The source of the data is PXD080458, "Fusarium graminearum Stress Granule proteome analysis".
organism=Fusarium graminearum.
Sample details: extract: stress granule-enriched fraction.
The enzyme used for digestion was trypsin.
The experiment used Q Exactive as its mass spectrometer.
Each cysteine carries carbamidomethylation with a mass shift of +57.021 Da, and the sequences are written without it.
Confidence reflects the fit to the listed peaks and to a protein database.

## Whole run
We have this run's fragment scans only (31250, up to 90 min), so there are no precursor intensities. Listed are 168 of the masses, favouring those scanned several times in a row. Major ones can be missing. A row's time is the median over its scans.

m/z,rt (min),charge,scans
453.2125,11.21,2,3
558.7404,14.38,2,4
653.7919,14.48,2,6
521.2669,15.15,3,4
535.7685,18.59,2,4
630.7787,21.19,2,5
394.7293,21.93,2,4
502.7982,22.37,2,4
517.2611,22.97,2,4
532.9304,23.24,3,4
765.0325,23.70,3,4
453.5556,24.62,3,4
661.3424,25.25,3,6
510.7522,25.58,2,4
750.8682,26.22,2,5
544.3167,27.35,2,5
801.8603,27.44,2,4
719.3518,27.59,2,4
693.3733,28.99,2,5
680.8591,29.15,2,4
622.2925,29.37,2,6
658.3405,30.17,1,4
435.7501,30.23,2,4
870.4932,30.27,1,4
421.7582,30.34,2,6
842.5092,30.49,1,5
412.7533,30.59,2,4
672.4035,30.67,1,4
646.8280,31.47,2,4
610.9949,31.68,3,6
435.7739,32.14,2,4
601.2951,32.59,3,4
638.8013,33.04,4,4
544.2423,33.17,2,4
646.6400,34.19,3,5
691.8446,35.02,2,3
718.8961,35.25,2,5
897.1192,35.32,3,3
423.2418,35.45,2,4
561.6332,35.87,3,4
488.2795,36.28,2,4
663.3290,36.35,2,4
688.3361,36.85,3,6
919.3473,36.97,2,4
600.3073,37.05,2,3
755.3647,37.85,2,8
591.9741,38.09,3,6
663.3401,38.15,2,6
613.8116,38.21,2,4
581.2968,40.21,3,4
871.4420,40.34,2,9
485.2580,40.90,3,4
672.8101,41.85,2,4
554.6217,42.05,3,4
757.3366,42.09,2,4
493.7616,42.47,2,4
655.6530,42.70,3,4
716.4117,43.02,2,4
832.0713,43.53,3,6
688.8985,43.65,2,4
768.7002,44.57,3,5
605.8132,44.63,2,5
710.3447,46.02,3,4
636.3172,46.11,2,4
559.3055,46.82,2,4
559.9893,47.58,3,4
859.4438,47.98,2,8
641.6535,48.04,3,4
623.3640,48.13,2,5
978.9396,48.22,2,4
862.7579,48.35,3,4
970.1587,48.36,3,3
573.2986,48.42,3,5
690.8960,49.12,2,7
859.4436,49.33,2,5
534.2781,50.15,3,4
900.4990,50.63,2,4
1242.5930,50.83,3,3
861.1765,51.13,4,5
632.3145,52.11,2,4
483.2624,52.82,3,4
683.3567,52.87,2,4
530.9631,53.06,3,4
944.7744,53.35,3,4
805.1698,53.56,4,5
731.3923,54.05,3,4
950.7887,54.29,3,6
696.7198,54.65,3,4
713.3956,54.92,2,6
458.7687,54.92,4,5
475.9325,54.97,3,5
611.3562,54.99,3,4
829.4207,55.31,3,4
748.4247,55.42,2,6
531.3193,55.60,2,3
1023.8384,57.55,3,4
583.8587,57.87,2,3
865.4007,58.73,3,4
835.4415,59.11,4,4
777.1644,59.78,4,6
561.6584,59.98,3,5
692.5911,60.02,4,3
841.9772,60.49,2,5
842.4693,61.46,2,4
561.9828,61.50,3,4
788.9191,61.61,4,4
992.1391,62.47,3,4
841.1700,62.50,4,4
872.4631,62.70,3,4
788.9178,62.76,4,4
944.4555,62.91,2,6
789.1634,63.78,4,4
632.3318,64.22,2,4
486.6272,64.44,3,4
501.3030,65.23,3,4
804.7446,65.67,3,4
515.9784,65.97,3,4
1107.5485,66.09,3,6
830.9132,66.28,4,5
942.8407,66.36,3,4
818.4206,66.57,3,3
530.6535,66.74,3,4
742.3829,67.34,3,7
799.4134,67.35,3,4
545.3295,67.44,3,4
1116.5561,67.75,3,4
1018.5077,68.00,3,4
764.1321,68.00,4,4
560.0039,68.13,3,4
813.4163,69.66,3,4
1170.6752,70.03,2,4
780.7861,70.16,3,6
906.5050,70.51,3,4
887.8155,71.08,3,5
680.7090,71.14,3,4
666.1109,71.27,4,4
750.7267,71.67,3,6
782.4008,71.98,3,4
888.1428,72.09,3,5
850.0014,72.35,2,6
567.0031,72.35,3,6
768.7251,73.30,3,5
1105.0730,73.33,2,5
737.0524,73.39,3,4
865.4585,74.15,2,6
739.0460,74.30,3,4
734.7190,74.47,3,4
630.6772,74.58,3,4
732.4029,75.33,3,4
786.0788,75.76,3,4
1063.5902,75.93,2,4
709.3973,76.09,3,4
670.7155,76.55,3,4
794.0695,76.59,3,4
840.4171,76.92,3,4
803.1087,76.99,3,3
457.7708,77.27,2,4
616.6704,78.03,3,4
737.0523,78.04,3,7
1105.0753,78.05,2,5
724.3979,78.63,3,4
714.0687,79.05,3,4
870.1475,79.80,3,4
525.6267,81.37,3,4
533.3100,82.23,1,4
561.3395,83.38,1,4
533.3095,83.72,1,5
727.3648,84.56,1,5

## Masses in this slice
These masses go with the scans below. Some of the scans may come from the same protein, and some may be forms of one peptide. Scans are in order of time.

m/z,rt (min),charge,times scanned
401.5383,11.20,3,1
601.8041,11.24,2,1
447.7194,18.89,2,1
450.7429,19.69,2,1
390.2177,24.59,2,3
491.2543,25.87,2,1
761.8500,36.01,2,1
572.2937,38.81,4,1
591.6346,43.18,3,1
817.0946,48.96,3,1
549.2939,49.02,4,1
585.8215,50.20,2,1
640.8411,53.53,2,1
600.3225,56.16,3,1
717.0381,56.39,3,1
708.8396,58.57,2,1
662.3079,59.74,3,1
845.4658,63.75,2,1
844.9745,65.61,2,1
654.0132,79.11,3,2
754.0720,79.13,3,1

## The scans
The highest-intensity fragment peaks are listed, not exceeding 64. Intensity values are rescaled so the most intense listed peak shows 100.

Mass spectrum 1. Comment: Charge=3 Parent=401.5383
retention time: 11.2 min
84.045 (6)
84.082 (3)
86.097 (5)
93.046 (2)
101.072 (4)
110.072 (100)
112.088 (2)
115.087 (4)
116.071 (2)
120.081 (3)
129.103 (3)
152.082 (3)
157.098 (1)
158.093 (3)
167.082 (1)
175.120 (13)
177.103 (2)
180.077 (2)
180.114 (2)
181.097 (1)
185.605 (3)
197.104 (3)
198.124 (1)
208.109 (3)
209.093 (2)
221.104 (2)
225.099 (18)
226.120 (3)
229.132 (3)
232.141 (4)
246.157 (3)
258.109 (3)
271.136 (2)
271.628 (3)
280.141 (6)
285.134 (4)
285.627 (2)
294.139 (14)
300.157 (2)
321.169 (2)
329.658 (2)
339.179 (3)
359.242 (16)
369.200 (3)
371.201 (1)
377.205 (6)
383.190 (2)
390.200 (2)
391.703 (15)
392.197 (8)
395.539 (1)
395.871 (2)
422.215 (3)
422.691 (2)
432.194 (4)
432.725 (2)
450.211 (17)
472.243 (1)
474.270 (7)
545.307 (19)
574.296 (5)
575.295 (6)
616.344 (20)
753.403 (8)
Ion assignments:
mz,ion
175.12,y(1)
246.16,y(2)
359.24,y(3)
474.27,y(4)
545.31,y(5)
616.34,y(6)
753.40,y(7)
377.21,y(7)^2
225.10,b(2)
450.21,b(4)
294.14,b(5)^2
329.66,b(6)^2
422.69,b(8)^2
158.09,y(1)-NH3
229.13,y(2)-NH3
432.73,y(8)-NH3^2
285.13,b(5)-H2O^2
285.63,b(5)-NH3^2
197.10,a(2)
422.22,a(4)
395.54,p-H2O^3
198.12,int PQ-CO
226.12,int PQ
258.11,int AAD
280.14,int HAA
300.16,int ADL
84.05,imm. Q-NH3
86.10,imm. L/I
101.07,imm. Q
110.07,imm. H
112.09,imm. R-NH3
395.87,p-H2O^3+i
Best candidate: HSPQHAADLAR
Estimated confidence: 99%
Alternatives: nothing close
Source protein: Uncharacterized protein (MDCFG202_LOCUS185346, A0A2H3GGL7, Gibberella zeae)

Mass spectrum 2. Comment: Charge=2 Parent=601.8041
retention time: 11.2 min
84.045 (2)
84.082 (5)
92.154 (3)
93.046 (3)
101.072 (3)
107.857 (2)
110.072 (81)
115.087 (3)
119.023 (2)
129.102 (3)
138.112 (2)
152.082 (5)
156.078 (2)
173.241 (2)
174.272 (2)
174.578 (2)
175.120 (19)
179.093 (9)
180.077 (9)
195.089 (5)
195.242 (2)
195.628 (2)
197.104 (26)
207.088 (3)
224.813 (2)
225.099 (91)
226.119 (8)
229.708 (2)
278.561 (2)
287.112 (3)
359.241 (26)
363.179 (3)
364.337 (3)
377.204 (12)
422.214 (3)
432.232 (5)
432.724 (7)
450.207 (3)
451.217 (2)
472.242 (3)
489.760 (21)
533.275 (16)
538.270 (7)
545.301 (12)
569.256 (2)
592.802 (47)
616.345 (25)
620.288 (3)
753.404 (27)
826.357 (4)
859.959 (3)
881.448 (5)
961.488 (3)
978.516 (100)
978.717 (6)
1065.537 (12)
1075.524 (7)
Same neutral mass as scan 1, in a different charge state and at about the same time. Recurring here: scan 1's b(2), b(4), y(1), y(3), y(5), y(6), y(7) and y(7)^2.
Ion assignments:
mz,ion
175.12,y(1)
359.24,y(3)
545.30,y(5)
616.35,y(6)
753.40,y(7)
377.20,y(7)^2
881.45,y(8)
978.52,y(9)
489.76,y(9)^2
1065.54,y(10)
533.28,y(10)^2
225.10,b(2)
450.21,b(4)
432.23,y(8)-H2O^2
432.72,y(8)-NH3^2
961.49,y(9)-NH3
207.09,b(2)-H2O
569.26,b(5)-H2O
826.36,b(8)-H2O
197.10,a(2)
422.21,a(4)
592.80,p-H2O^2
226.12,int PQ
363.18,int PQH
84.05,imm. Q-NH3
101.07,imm. Q
110.07,imm. H
Best candidate: HSPQHAADLAR
Estimated confidence: 99%
Alternatives: nothing close
Source protein: Uncharacterized protein (MDCFG202_LOCUS185346, A0A2H3GGL7, Gibberella zeae)

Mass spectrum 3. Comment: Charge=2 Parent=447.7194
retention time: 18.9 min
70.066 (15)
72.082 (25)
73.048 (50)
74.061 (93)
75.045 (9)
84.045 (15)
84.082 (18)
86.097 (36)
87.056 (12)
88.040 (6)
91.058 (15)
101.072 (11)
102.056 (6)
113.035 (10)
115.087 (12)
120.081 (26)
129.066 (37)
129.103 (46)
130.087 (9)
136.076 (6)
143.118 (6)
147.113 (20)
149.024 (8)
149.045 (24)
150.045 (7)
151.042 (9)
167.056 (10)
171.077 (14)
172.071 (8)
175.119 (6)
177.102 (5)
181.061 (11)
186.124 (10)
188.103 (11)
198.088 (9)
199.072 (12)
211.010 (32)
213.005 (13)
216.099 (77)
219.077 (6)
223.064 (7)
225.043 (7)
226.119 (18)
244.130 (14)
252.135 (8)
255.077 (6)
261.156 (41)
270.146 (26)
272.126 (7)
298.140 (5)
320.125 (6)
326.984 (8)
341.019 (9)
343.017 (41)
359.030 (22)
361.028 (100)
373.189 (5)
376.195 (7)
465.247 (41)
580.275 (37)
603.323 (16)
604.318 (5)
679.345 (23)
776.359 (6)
Ion assignments:
mz,ion
147.11,y(1)
261.16,y(2)
465.25,y(4)
580.28,y(5)
679.35,y(6)
216.10,b(2)
129.10,y(1)-H2O
130.09,y(1)-NH3
244.13,y(2)-NH3
776.36,y(7)-NH3
198.09,b(2)-H2O
199.07,b(2)-NH3
298.14,b(3)-NH3
74.06,a(1)
188.10,a(2)
272.13,int VDG
320.13,int DGF
72.08,imm. V
84.08,imm. K-NH3
87.06,imm. N
88.04,imm. D
120.08,imm. F
Best candidate: TNVDGFNK
Estimated confidence: 99%
Alternatives: nothing close
Source protein: Uncharacterized protein (MDCFG202_LOCUS185346, A0A2H3GGL7, Gibberella zeae)

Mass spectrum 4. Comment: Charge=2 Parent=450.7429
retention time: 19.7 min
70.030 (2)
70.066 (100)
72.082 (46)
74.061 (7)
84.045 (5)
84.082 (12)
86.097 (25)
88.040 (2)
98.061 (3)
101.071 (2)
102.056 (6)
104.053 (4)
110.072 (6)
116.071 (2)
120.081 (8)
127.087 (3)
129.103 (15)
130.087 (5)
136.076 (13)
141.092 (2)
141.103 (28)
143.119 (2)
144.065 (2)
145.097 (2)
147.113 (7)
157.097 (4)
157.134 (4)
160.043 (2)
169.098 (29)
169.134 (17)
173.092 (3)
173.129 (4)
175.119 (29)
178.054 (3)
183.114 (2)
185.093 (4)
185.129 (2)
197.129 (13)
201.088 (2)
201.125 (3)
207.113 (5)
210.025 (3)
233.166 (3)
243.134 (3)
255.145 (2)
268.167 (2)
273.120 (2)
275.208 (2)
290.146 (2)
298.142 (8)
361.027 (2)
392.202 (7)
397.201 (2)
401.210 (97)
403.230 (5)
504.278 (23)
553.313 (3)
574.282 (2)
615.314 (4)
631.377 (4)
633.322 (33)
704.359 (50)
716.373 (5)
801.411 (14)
Ion assignments:
mz,ion
175.12,y(1)
290.15,y(2)
403.23,y(3)
504.28,y(4)
633.32,y(5)
704.36,y(6)
801.41,y(7)
401.21,y(7)^2
197.13,b(2)
268.17,b(3)
273.12,y(2)-NH3
615.31,y(5)-H2O
392.20,y(7)-H2O^2
169.13,a(2)
141.10,int PA-CO
169.10,int PA
173.09,int AE-CO
201.09,int AE
298.14,int PAE
70.07,imm. P
72.08,imm. V
74.06,imm. T
84.05,imm. E-H2O
86.10,imm. L/I
88.04,imm. D
102.06,imm. E
Best candidate: VPAETLDR
Estimated confidence: 99%
Alternatives: nothing close
Source protein: Protein farnesyltransferase/geranylgeranyltransferase type-1 subunit alpha (FUG_LOCUS355874, A0A4E9DYP1, Gibberella zeae)

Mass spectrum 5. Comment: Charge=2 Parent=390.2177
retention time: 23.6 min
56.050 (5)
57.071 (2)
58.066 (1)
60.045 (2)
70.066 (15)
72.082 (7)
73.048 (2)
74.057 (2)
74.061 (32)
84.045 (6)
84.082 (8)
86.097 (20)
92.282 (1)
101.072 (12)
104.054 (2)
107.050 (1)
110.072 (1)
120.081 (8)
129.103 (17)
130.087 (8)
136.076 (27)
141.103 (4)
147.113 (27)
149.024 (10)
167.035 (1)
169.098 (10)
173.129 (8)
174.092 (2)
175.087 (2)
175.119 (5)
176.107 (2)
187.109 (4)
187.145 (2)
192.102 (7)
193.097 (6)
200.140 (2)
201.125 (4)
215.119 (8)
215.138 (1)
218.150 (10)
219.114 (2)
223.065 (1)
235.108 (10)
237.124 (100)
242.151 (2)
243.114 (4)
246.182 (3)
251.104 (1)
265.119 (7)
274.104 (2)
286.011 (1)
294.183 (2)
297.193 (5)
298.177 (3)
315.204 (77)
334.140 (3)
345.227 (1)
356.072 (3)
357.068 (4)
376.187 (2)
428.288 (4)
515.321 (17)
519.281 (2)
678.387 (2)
Ion assignments:
mz,ion
147.11,y(1)
218.15,y(2)
315.20,y(3)
428.29,y(4)
515.32,y(5)
678.39,y(6)
265.12,b(2)
129.10,y(1)-H2O
130.09,y(1)-NH3
200.14,y(2)-H2O
201.13,y(2)-NH3
297.19,y(3)-H2O
298.18,y(3)-NH3
334.14,b(3)-H2O
74.06,a(1)
237.12,a(2)
141.10,int PA-CO
169.10,int PA
251.10,int YS
60.05,imm. S
70.07,imm. P
84.08,imm. K-NH3
86.10,imm. L/I
136.08,imm. Y
Best candidate: TYSLPAK
Estimated confidence: 99%
Alternatives: nothing close
Source protein: Uncharacterized protein (MDCFG202_LOCUS185346, A0A2H3GGL7, Gibberella zeae)

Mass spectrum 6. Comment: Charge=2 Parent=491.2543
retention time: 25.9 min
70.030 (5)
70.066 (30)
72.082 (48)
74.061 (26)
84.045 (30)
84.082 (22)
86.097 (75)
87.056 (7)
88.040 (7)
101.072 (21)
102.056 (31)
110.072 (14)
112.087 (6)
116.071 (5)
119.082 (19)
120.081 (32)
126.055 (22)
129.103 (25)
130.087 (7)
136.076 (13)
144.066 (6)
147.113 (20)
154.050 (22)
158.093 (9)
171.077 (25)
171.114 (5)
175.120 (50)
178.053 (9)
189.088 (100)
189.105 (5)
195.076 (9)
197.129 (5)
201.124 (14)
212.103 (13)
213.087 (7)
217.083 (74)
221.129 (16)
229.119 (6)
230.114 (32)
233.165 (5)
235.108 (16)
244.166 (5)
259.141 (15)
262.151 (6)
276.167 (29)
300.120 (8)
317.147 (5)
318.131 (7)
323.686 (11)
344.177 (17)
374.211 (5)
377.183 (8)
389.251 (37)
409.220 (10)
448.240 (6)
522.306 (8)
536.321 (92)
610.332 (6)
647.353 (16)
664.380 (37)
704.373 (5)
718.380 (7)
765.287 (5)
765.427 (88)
Ion assignments:
mz,ion
175.12,y(1)
276.17,y(2)
389.25,y(3)
536.32,y(4)
664.38,y(5)
765.43,y(6)
217.08,b(2)
318.13,b(3)
158.09,y(1)-NH3
259.14,y(2)-NH3
647.35,y(5)-NH3
323.69,y(5)-H2O^2
374.21,y(6)-H2O^2
300.12,b(3)-H2O
189.09,a(2)
212.10,int TQ-H2O
230.11,int TQ
377.18,int TQF
74.06,imm. T
84.05,imm. E-H2O
86.10,imm. L/I
101.07,imm. Q
102.06,imm. E
112.09,imm. R-NH3
120.08,imm. F
Best candidate: SETQFITR
Estimated confidence: 99%
Alternatives: nothing close
Source protein: Protein farnesyltransferase/geranylgeranyltransferase type-1 subunit alpha (FUG_LOCUS355874, A0A4E9DYP1, Gibberella zeae)

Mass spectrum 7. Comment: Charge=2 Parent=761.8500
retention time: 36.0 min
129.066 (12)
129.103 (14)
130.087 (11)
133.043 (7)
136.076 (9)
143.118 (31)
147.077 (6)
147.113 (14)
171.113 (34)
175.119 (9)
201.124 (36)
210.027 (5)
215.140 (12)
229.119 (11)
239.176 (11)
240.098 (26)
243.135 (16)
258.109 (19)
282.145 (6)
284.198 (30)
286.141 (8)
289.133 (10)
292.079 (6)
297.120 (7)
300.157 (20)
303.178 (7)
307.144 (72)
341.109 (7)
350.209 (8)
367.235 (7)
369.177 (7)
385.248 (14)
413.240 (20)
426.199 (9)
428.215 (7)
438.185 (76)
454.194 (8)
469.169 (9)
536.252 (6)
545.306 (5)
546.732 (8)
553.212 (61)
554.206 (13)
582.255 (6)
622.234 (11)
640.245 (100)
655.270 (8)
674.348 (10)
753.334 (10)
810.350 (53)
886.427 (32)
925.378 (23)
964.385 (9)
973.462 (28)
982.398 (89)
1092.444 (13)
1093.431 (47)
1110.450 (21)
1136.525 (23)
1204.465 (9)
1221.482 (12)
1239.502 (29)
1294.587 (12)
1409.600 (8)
Ion assignments:
mz,ion
175.12,y(1)
303.18,y(2)
545.31,y(4)
674.35,y(5)
886.43,y(7)
973.46,y(8)
1136.53,y(9)
1294.59,y(11)
229.12,b(2)
286.14,b(3)
369.18,b(4)-H2O
201.12,a(2)
136.08,imm. Y
Best candidate: DIGTYSPDELEQR
Estimated confidence: 90%
Alternatives: nothing close
Source protein: Protein farnesyltransferase/geranylgeranyltransferase type-1 subunit alpha (FUG_LOCUS355874, A0A4E9DYP1, Gibberella zeae)

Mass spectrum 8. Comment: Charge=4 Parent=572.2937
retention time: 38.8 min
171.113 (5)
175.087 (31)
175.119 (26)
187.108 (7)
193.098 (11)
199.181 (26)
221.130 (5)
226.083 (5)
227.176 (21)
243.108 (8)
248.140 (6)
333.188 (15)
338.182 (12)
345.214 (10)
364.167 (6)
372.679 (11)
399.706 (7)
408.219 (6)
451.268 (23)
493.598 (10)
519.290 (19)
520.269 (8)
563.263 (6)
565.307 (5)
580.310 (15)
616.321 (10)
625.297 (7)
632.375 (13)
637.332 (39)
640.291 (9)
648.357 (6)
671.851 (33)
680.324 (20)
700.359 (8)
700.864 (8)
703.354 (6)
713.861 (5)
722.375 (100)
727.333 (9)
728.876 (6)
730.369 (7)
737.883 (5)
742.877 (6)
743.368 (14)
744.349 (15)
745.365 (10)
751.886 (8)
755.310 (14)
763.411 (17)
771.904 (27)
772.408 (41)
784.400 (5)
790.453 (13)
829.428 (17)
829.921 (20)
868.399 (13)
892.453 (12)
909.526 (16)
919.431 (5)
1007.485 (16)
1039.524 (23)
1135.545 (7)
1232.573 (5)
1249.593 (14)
Ion assignments:
mz,ion
175.12,y(1)
338.18,y(2)
451.27,y(3)
580.31,y(4)
637.33,y(5)
784.40,y(6)
1039.52,y(9)
520.27,y(9)^2
671.85,y(11)^2
722.38,y(12)^2
771.90,y(13)^2
829.43,y(14)^2
744.35,b(6)
372.68,b(6)^2
751.89,b(13)^2
713.86,y(12)-NH3^2
727.33,b(6)-NH3
364.17,b(6)-NH3^2
742.88,b(13)-H2O^2
743.37,b(13)-NH3^2
772.41,y(13)^2+i
Best candidate: KKENEDVTFRPGTFGELYR
Estimated confidence: 99%
Alternatives: nothing close
Source protein: Uncharacterized protein (MDCFG202_LOCUS185346, A0A2H3GGL7, Gibberella zeae)

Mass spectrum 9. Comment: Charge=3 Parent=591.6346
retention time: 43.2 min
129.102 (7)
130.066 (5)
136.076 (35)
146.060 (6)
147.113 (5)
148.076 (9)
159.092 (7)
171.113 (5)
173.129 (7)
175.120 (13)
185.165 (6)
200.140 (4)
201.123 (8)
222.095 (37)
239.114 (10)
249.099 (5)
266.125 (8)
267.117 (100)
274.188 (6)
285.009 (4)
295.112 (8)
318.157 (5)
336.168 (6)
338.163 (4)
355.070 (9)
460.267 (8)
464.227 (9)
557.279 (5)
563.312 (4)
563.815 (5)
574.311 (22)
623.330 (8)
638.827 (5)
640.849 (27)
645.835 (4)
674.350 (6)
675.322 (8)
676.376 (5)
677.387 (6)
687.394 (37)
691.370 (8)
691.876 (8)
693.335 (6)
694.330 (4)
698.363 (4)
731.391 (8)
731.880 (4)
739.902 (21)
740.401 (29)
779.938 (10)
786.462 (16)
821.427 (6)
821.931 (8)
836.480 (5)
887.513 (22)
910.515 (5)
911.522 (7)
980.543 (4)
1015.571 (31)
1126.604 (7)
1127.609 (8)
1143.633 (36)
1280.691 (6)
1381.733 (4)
Ion assignments:
mz,ion
175.12,y(1)
274.19,y(2)
460.27,y(3)
574.31,y(4)
687.39,y(5)
786.46,y(6)
887.51,y(7)
1015.57,y(8)
1143.63,y(9)
1280.69,y(10)
640.85,y(10)^2
1381.73,y(11)
691.37,y(11)^2
739.90,y(12)^2
821.43,y(13)^2
295.11,b(2)
557.28,y(4)-NH3
1126.60,y(9)-NH3
563.31,y(9)-H2O^2
731.39,y(12)-NH3^2
267.12,a(2)
173.13,int TV-CO
201.12,int TV
239.11,int TH
266.13,int HQ
318.16,int PTH-H2O
336.17,int PTH
464.23,int PTHQ
693.34,int PTHQQT
136.08,imm. Y
159.09,imm. W
563.82,y(9)-H2O^2+i
691.88,y(11)^2+i
740.40,y(12)^2+i
821.93,y(13)^2+i
1127.61,y(9)-NH3+i
Best candidate: MYPTHQQTVLNWVR
Estimated confidence: 99%
Alternatives: nothing close
Source protein: Uncharacterized protein (MDCFG202_LOCUS185346, A0A2H3GGL7, Gibberella zeae)

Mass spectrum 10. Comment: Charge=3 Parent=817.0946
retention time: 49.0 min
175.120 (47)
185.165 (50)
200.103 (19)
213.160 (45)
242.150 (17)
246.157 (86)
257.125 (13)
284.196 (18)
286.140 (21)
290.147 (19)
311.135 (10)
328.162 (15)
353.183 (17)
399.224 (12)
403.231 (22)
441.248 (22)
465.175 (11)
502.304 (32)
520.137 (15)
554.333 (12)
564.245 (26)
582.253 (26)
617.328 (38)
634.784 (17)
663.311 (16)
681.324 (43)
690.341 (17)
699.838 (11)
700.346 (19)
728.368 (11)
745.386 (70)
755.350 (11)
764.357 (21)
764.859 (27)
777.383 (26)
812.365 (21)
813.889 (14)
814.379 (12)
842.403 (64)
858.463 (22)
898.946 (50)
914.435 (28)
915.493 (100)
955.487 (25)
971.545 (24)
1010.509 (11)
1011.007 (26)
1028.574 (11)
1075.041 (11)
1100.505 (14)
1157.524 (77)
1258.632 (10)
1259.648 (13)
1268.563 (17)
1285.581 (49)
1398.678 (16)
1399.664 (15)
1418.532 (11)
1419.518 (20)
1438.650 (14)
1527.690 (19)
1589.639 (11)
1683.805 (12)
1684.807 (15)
Ion assignments:
mz,ion
175.12,y(1)
246.16,y(2)
690.34,y(6)
777.38,y(7)
914.44,y(8)
1100.51,y(10)
1157.52,y(11)
1285.58,y(12)
1398.68,y(13)
699.84,y(13)^2
1527.69,y(14)
764.36,y(14)^2
813.89,y(15)^2
1683.81,y(16)
842.40,y(16)^2
898.95,y(17)^2
955.49,y(18)^2
213.16,b(2)
284.20,b(3)
1268.56,y(12)-NH3
634.78,y(12)-NH3^2
755.35,y(14)-H2O^2
1010.51,y(19)-H2O^2
1011.01,y(19)-NH3^2
1075.04,y(20)-NH3^2
185.17,a(2)
200.10,int AQ
242.15,int QL
257.13,int QQ
286.14,int GVE
328.16,int AQQ
399.22,int LGVE
441.25,int LAQQ
764.86,y(14)^2+i
1684.81,y(16)+i
Best candidate: VLAQQLLGVEIQGGEHSSIEDAR
Estimated confidence: 99%
Alternatives: nothing close
Source protein: RNA exonuclease 4 (REX4, Q4IEV5, Gibberella zeae)
Another precursor seems to contribute: EDHTVVMSCEDDLGIQDVIDR (3+, m/z 816.03): y(2) 290.15, y(3) 403.23, y(4) 502.30, b(5) 582.25, y(5) 617.33, b(6) 681.32, y(6) 745.39, b(7) 812.37, y(8) 915.49, y(9) 1028.57, y(11) 1258.63, b(12) 1418.53

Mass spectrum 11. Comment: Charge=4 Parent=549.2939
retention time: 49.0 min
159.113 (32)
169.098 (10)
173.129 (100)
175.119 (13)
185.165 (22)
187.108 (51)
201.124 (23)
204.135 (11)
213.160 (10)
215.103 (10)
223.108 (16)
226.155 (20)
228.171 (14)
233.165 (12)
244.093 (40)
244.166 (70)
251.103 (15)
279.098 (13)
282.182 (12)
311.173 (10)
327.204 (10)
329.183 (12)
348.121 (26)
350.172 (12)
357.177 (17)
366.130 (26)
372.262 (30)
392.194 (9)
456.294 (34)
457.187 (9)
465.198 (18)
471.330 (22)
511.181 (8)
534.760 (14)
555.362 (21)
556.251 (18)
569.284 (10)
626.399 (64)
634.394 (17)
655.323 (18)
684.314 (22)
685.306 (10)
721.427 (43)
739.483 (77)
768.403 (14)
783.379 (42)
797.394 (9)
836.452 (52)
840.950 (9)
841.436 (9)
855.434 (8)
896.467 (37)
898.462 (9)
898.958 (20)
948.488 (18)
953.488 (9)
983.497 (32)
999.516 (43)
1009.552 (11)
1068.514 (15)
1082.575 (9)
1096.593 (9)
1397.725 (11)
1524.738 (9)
Ion assignments:
mz,ion
244.17,y(2)
372.26,y(3)
471.33,y(4)
634.39,y(5)
721.43,y(6)
836.45,y(7)
999.52,y(8)
840.95,y(14)^2
898.46,y(15)^2
187.11,b(2)
855.43,b(8)
1082.58,b(10)
226.16,y(2)-H2O
169.10,b(2)-H2O
282.18,b(3)-H2O
159.11,a(2)
348.12,int YDS-H2O
350.17,int SYV
366.13,int YDS
457.19,int DFHG
465.20,int DSYV
Best candidate: VSIVDFHGVQIYDSYVKPK
Estimated confidence: 99%
Alternatives: nothing close
Source protein: RNA exonuclease 4 (REX4, Q4IEV5, Gibberella zeae)

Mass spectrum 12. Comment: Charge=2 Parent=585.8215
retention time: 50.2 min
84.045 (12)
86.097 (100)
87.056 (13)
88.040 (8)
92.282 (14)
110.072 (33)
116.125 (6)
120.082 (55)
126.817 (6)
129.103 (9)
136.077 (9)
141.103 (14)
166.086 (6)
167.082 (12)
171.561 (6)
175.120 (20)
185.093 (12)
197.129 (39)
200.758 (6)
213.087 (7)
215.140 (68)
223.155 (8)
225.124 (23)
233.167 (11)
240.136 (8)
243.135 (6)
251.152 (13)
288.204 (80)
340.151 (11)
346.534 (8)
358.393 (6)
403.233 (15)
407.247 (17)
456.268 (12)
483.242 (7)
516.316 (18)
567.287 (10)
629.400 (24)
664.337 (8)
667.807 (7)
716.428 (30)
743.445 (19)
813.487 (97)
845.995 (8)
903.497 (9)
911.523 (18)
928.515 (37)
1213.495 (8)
Ion assignments:
mz,ion
175.12,y(1)
288.20,y(2)
403.23,y(3)
516.32,y(4)
629.40,y(5)
716.43,y(6)
813.49,y(7)
407.25,y(7)^2
928.52,y(8)
243.14,b(2)
225.12,b(2)-H2O
340.15,b(3)-H2O
215.14,a(2)
167.08,int PS-H2O
185.09,int PS
213.09,int DP
84.05,imm. E-H2O
86.10,imm. L/I
88.04,imm. D
Best candidate: EIDPSLLDLR
Estimated confidence: 99%
Alternatives: nothing close
Source protein: Uncharacterized protein (MDCFG202_LOCUS185346, A0A2H3GGL7, Gibberella zeae)

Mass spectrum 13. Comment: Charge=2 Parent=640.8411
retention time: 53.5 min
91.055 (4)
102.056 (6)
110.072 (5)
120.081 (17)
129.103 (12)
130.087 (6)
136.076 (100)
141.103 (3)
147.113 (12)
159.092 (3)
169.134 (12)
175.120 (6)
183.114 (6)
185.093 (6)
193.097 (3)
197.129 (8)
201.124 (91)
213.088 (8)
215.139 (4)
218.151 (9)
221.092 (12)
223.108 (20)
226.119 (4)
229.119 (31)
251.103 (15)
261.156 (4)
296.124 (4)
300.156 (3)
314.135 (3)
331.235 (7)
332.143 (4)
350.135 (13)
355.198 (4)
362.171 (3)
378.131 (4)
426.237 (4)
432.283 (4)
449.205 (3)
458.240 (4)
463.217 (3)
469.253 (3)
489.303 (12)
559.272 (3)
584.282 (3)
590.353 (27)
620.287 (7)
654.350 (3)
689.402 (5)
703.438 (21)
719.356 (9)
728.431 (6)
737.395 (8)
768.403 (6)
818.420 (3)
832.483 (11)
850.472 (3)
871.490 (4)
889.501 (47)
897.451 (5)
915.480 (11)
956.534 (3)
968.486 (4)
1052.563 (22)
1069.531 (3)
Ion assignments:
mz,ion
147.11,y(1)
218.15,y(2)
331.24,y(3)
432.28,y(4)
489.30,y(5)
590.35,y(6)
703.44,y(7)
832.48,y(8)
889.50,y(9)
1052.56,y(10)
229.12,b(2)
449.21,b(4)
129.10,y(1)-H2O
130.09,y(1)-NH3
871.49,y(9)-H2O
201.12,a(2)
193.10,int YG-CO
197.13,int IT-H2O
215.14,int IT
221.09,int YG
300.16,int GEI
350.14,int YGE
463.22,int LYGE
102.06,imm. E
136.08,imm. Y
Best candidate: DLYGEITGTLAK
Estimated confidence: 99%
Alternatives: nothing close
Source protein: Protein farnesyltransferase/geranylgeranyltransferase type-1 subunit alpha (FUG_LOCUS355874, A0A4E9DYP1, Gibberella zeae)

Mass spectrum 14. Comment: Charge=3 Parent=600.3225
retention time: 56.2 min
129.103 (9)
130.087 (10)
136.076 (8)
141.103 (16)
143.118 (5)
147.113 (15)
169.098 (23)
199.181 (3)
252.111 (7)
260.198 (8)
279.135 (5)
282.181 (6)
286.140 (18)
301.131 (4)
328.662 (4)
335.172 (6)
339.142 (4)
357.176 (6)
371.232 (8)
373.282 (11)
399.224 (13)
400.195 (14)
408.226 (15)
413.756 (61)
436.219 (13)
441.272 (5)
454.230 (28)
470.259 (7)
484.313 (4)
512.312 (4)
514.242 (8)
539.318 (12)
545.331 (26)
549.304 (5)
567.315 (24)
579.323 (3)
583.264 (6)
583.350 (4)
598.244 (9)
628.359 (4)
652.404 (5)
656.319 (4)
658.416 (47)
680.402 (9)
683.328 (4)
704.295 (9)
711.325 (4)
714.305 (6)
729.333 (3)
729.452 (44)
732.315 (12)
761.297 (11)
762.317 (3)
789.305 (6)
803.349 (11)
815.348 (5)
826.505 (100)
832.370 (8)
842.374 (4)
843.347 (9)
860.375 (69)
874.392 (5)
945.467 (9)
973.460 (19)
Ion assignments:
mz,ion
147.11,y(1)
260.20,y(2)
373.28,y(3)
545.33,y(5)
658.42,y(6)
729.45,y(7)
826.51,y(8)
413.76,y(8)^2
400.20,b(3)
514.24,b(4)
732.32,b(6)
803.35,b(7)
860.38,b(8)
973.46,b(9)
129.10,y(1)-H2O
130.09,y(1)-NH3
583.26,b(5)-H2O
714.31,b(6)-H2O
843.35,b(8)-NH3
945.47,a(9)
141.10,int PA-CO
169.10,int PA
252.11,int HN
282.18,int LPA
286.14,int LGD
301.13,int YH
339.14,int HNS
357.18,int ALGD
399.22,int LGDL
454.23,int PALGD
567.32,int PALGDL
136.08,imm. Y
Best candidate: VYHNSMAGLPALGDLIK
Estimated confidence: 99%
Alternatives: nothing close
Source protein: Uncharacterized protein (MDCFG202_LOCUS185346, A0A2H3GGL7, Gibberella zeae)

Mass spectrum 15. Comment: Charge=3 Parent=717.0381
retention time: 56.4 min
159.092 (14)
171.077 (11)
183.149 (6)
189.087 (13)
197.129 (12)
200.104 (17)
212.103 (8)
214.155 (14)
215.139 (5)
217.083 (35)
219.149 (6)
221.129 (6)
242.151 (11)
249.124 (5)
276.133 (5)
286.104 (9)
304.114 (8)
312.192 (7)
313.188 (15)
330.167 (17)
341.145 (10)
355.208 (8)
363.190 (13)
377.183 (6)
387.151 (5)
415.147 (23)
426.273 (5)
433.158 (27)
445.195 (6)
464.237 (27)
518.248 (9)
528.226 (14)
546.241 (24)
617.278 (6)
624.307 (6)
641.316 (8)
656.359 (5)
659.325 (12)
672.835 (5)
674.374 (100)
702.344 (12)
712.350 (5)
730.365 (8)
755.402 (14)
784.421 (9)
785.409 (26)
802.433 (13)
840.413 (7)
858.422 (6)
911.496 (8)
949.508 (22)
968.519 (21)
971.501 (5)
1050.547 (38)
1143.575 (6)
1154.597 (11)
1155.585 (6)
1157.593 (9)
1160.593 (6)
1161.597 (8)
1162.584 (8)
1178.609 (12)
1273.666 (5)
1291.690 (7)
Ion assignments:
mz,ion
363.19,y(3)
464.24,y(4)
674.37,y(6)
802.43,y(7)
949.51,y(8)
1050.55,y(9)
1178.61,y(10)
1291.69,y(11)
217.08,b(2)
304.11,b(3)
433.16,b(4)
546.24,b(5)
659.33,b(6)
730.37,b(7)
858.42,b(8)
971.50,b(9)
656.36,y(6)-H2O
784.42,y(7)-H2O
785.41,y(7)-NH3
1160.59,y(10)-H2O
286.10,b(3)-H2O
415.15,b(4)-H2O
528.23,b(5)-H2O
641.32,b(6)-H2O
712.35,b(7)-H2O
840.41,b(8)-H2O
189.09,a(2)
518.25,a(5)
197.13,int IT-H2O
200.10,int AQ
214.16,int QL-CO
215.14,int IT
221.13,int TF-CO
242.15,int QL
249.12,int TF
276.13,int FQ
312.19,int PIT
313.19,int IAQ
330.17,int SEI
377.18,int QTF
426.27,int IIAQ
445.20,int DSEI
1161.60,y(10)-H2O+i
Best candidate: TDSEIIAQLQTFQPITSEK
Estimated confidence: 99%
Alternatives: nothing close
Source protein: Uncharacterized protein (MDCFG202_LOCUS185346, A0A2H3GGL7, Gibberella zeae)

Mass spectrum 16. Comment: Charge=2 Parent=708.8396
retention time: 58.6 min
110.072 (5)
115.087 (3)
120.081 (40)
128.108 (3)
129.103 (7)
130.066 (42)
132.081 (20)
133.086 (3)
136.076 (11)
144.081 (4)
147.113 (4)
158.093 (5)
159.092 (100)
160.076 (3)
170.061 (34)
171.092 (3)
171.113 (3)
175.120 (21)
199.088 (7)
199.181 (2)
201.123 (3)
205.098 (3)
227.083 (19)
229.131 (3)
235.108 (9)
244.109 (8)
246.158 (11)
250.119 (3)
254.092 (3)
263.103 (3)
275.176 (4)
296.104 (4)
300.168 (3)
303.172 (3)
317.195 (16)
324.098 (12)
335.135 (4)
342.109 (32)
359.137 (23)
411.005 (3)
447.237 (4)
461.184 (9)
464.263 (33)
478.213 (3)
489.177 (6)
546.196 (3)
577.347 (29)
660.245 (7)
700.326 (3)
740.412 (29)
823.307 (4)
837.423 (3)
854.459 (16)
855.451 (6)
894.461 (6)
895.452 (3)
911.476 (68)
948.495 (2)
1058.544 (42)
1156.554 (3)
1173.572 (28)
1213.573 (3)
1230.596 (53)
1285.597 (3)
Ion assignments:
mz,ion
175.12,y(1)
246.16,y(2)
317.20,y(3)
464.26,y(4)
577.35,y(5)
740.41,y(6)
854.46,y(7)
911.48,y(8)
1058.54,y(9)
1173.57,y(10)
1230.60,y(11)
244.11,b(2)
359.14,b(3)
158.09,y(1)-NH3
229.13,y(2)-NH3
300.17,y(3)-NH3
447.24,y(4)-NH3
837.42,y(7)-NH3
1156.55,y(10)-NH3
1213.57,y(11)-NH3
660.25,b(6)-NH3
823.31,b(7)-NH3
700.33,p-NH3^2
205.10,int FG
235.11,int DF-CO
263.10,int DF
335.14,int GNY
120.08,imm. F
136.08,imm. Y
159.09,imm. W
Best candidate: WGDFGNYLFAAR
Estimated confidence: 99%
Alternatives: nothing close
Source protein: Uncharacterized protein (MDCFG202_LOCUS185346, A0A2H3GGL7, Gibberella zeae)

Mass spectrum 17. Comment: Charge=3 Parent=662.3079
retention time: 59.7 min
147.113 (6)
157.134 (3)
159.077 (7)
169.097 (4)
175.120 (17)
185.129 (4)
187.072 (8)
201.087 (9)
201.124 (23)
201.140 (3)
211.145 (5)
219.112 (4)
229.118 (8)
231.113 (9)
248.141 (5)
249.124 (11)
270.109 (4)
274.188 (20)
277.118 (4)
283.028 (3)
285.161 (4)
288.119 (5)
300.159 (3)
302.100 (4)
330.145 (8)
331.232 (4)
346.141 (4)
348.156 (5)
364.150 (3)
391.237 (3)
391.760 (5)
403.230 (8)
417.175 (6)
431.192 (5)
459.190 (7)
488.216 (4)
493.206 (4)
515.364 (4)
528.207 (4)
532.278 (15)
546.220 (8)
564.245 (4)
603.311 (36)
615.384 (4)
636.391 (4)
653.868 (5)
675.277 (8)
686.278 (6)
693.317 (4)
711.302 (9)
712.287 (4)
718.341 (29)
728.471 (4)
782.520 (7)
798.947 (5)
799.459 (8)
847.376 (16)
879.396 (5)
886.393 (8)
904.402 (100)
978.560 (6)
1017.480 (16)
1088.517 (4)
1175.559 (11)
Ion assignments:
mz,ion
175.12,y(1)
274.19,y(2)
403.23,y(3)
532.28,y(4)
603.31,y(5)
718.34,y(6)
847.38,y(7)
904.40,y(8)
1017.48,y(9)
1088.52,y(10)
1175.56,y(11)
277.12,b(2)
348.16,b(3)
711.30,b(6)
886.39,y(8)-H2O
330.15,b(3)-H2O
459.19,b(4)-H2O
546.22,b(5)-H2O
879.40,b(8)-H2O
249.12,a(2)
157.13,int AL-CO
159.08,int SA
185.13,int AL
187.07,int GE
201.09,int AE
201.12,int EV-CO
219.11,int FA
229.12,int EV
270.11,int AES-H2O
288.12,int AES
300.16,int LGE
302.10,int GED
346.14,int ESF-H2O
364.15,int ESF
Best candidate: EFAESFVSALGEDAEEVR
Estimated confidence: 99%
Alternatives: nothing close
Source protein: Protein farnesyltransferase/geranylgeranyltransferase type-1 subunit alpha (FUG_LOCUS355874, A0A4E9DYP1, Gibberella zeae)

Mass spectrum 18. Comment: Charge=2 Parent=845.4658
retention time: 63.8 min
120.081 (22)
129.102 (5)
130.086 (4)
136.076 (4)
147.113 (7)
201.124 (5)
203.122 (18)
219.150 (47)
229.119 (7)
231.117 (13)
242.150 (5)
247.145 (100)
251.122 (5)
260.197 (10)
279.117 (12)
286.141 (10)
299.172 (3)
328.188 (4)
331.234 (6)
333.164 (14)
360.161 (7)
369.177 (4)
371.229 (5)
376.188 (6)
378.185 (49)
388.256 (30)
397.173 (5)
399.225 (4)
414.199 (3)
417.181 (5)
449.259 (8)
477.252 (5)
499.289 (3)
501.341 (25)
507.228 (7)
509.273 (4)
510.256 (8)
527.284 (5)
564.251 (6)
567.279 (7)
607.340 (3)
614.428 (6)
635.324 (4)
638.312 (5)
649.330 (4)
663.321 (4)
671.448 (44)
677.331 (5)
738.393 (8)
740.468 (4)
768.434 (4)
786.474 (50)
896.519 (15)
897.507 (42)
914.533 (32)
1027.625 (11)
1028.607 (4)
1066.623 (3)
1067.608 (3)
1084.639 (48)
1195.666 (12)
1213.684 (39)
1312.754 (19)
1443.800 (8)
Ion assignments:
mz,ion
147.11,y(1)
260.20,y(2)
331.23,y(3)
388.26,y(4)
501.34,y(5)
614.43,y(6)
671.45,y(7)
786.47,y(8)
914.53,y(9)
1027.63,y(10)
1084.64,y(11)
1213.68,y(12)
607.34,y(12)^2
1312.75,y(13)
1443.80,y(14)
247.15,b(2)
378.19,b(3)
477.25,b(4)
663.32,b(6)
129.10,y(1)-H2O
130.09,y(1)-NH3
371.23,y(4)-NH3
897.51,y(9)-NH3
449.26,y(9)-NH3^2
1067.61,y(11)-NH3
1195.67,y(12)-H2O
219.15,a(2)
635.32,a(6)
201.12,int VE-CO
203.12,int MV-CO
229.12,int VE
231.12,int MV
242.15,int IQ
251.12,int FM-CO
279.12,int FM
286.14,int VEG
299.17,int GIQ
360.16,int MVE
399.23,int VEGI
414.20,int GIQN[Deamidated]
417.18,int MVEG
507.23,int FMVE
120.08,imm. F
Best candidate: VFMVEGIQN[Deamidated]GILGALK
Estimated confidence: 99%
Alternatives: nothing close
Source protein: Uncharacterized protein (MDCFG202_LOCUS185346, A0A2H3GGL7, Gibberella zeae)

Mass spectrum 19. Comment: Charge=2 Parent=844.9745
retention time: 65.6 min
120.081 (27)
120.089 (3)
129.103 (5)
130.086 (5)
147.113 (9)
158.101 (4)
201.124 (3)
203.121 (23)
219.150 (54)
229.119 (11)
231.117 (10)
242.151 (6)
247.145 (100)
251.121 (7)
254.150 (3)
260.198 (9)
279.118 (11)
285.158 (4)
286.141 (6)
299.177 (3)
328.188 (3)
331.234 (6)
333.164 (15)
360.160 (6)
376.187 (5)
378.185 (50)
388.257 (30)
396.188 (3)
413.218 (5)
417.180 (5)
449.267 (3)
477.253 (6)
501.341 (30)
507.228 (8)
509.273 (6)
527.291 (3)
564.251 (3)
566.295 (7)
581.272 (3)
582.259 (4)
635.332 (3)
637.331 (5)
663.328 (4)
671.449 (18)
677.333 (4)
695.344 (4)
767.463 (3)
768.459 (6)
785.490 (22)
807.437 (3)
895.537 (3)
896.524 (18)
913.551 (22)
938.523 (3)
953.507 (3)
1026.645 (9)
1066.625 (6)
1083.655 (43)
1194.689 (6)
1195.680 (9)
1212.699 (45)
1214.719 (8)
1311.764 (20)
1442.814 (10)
Relative to scan 18, the neutral mass is about 0.98 Da lighter. Recurring here: scan 18's b(3), b(4), y(1), y(2), y(3), y(4), y(5) and y(7). Moved by the same mass: that scan's y(8) to 785.49, y(9) to 913.55, y(10) to 1026.65, y(11) to 1083.66, y(12) to 1212.70.
Ion assignments:
mz,ion
147.11,y(1)
260.20,y(2)
331.23,y(3)
388.26,y(4)
501.34,y(5)
671.45,y(7)
785.49,y(8)
913.55,y(9)
1026.65,y(10)
1083.66,y(11)
1212.70,y(12)
1311.76,y(13)
1442.81,y(14)
247.15,b(2)
378.19,b(3)
477.25,b(4)
129.10,y(1)-H2O
130.09,y(1)-NH3
768.46,y(8)-NH3
896.52,y(9)-NH3
1066.63,y(11)-NH3
1194.69,y(12)-H2O
1195.68,y(12)-NH3
219.15,a(2)
201.12,int VE-CO
203.12,int MV-CO
229.12,int VE
231.12,int MV
242.15,int IQ
251.12,int FM-CO
279.12,int FM
285.16,int NGI
286.14,int VEG
360.16,int MVE
413.22,int GIQN
417.18,int MVEG
507.23,int FMVE
120.08,imm. F
Best candidate: VFMVEGIQNGILGALK
Estimated confidence: 99%
Alternatives: nothing close
Source protein: Uncharacterized protein (MDCFG202_LOCUS185346, A0A2H3GGL7, Gibberella zeae)

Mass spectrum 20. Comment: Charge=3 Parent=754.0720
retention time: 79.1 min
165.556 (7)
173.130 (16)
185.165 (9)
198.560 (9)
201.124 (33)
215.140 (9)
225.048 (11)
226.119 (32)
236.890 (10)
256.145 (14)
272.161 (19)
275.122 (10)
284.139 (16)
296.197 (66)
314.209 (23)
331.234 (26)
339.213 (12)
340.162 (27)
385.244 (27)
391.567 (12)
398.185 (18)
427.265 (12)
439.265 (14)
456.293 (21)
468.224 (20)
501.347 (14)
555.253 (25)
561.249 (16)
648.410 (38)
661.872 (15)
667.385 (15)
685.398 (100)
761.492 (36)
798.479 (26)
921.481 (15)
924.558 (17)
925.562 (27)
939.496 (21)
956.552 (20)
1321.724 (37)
Ion assignments:
mz,ion
331.23,y(3)
501.35,y(5)
648.41,y(6)
761.49,y(7)
924.56,y(8)
1321.72,y(11)
201.12,b(2)
314.21,b(3)
385.24,b(4)
939.50,b(9)
296.20,b(3)-H2O
921.48,b(9)-H2O
173.13,a(2)
226.12,int PQ
256.15,int PW-CO
272.16,int SLA
284.14,int PW
340.16,int PQN
398.19,int PWN
468.22,int PQNQ
555.25,int PQNQS
561.25,int PWNY
Best candidate: ISLAPQNQSPWNYLFAVLAK
Estimated confidence: 90%
Alternatives: nothing close
Source protein: Protein farnesyltransferase/geranylgeranyltransferase type-1 subunit alpha (FUG_LOCUS355874, A0A4E9DYP1, Gibberella zeae)

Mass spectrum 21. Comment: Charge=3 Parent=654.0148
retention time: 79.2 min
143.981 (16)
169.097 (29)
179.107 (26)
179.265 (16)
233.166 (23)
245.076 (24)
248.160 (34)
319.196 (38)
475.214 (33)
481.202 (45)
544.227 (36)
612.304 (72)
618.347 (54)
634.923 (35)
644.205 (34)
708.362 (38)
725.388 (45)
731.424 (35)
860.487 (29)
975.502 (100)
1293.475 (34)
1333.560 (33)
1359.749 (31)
Ion assignments:
mz,ion
248.16,y(2)
319.20,y(3)
618.35,y(6)
731.42,y(7)
860.49,y(8)
975.50,y(9)
612.30,b(6)
725.39,b(7)
481.20,b(5)-H2O
708.36,b(7)-NH3
169.10,int PA
245.08,int DE
Best candidate: ENSPAIIFIDEIDAIATK
Estimated confidence: 90%
Alternatives: nothing close
Source protein: 26S proteasome regulatory subunit 6B homolog (FUG_LOCUS296820, A0A4U9F3R4, Gibberella zeae)

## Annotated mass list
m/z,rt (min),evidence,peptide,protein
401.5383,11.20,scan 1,HSPQHAADLAR,Uncharacterized protein (A0A2H3GGL7)
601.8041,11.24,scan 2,HSPQHAADLAR,Uncharacterized protein (A0A2H3GGL7)
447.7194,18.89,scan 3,TNVDGFNK,Uncharacterized protein (A0A2H3GGL7)
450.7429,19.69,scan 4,VPAETLDR,Protein farnesyltransferase/geranylgeranyltransferase type-1 subunit alpha (A0A4E9DYP1)
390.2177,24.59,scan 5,TYSLPAK,Uncharacterized protein (A0A2H3GGL7)
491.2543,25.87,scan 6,SETQFITR,Protein farnesyltransferase/geranylgeranyltransferase type-1 subunit alpha (A0A4E9DYP1)
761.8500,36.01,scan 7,DIGTYSPDELEQR,Protein farnesyltransferase/geranylgeranyltransferase type-1 subunit alpha (A0A4E9DYP1)
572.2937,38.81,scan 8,KKENEDVTFRPGTFGELYR,Uncharacterized protein (A0A2H3GGL7)
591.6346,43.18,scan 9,MYPTHQQTVLNWVR,Uncharacterized protein (A0A2H3GGL7)
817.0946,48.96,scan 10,VLAQQLLGVEIQGGEHSSIEDAR,REX4
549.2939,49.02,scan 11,VSIVDFHGVQIYDSYVKPK,REX4
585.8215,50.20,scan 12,EIDPSLLDLR,Uncharacterized protein (A0A2H3GGL7)
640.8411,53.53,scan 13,DLYGEITGTLAK,Protein farnesyltransferase/geranylgeranyltransferase type-1 subunit alpha (A0A4E9DYP1)
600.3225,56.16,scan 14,VYHNSMAGLPALGDLIK,Uncharacterized protein (A0A2H3GGL7)
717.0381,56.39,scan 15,TDSEIIAQLQTFQPITSEK,Uncharacterized protein (A0A2H3GGL7)
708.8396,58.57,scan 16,WGDFGNYLFAAR,Uncharacterized protein (A0A2H3GGL7)
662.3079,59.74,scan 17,EFAESFVSALGEDAEEVR,Protein farnesyltransferase/geranylgeranyltransferase type-1 subunit alpha (A0A4E9DYP1)
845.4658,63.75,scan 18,VFMVEGIQN[Deamidated]GILGALK,Uncharacterized protein (A0A2H3GGL7)
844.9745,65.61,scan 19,VFMVEGIQNGILGALK,Uncharacterized protein (A0A2H3GGL7)
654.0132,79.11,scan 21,ENSPAIIFIDEIDAIATK,26S proteasome regulatory subunit 6B homolog (A0A4U9F3R4)
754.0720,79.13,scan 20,ISLAPQNQSPWNYLFAVLAK,Protein farnesyltransferase/geranylgeranyltransferase type-1 subunit alpha (A0A4E9DYP1)

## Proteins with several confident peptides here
- Scans 1, 2, 3, 5, 8, 9, 12, 14, 15, 16, 18 and 19: 10 peptides of Uncharacterized protein (MDCFG202_LOCUS185346, A0A2H3GGL7, Gibberella zeae). These scans cover residues 2-8, 14-42, 55-68, 111-121, 173-184, 205-212, 270-285 and 328-363 of its 401 residues.
- Scans 4, 6, 7, 13, 17 and 20: 6 peptides of Protein farnesyltransferase/geranylgeranyltransferase type-1 subunit alpha (FUG_LOCUS355874, A0A4E9DYP1, Gibberella zeae). These scans cover residues 262-274, 322-333, 461-468, 542-549, 558-577 and 587-604 of its 657 residues.
- Scans 10 and 11: 2 peptides of RNA exonuclease 4 (REX4, Q4IEV5, Gibberella zeae). These scans cover residues 155-173 and 256-278 of its 319 residues.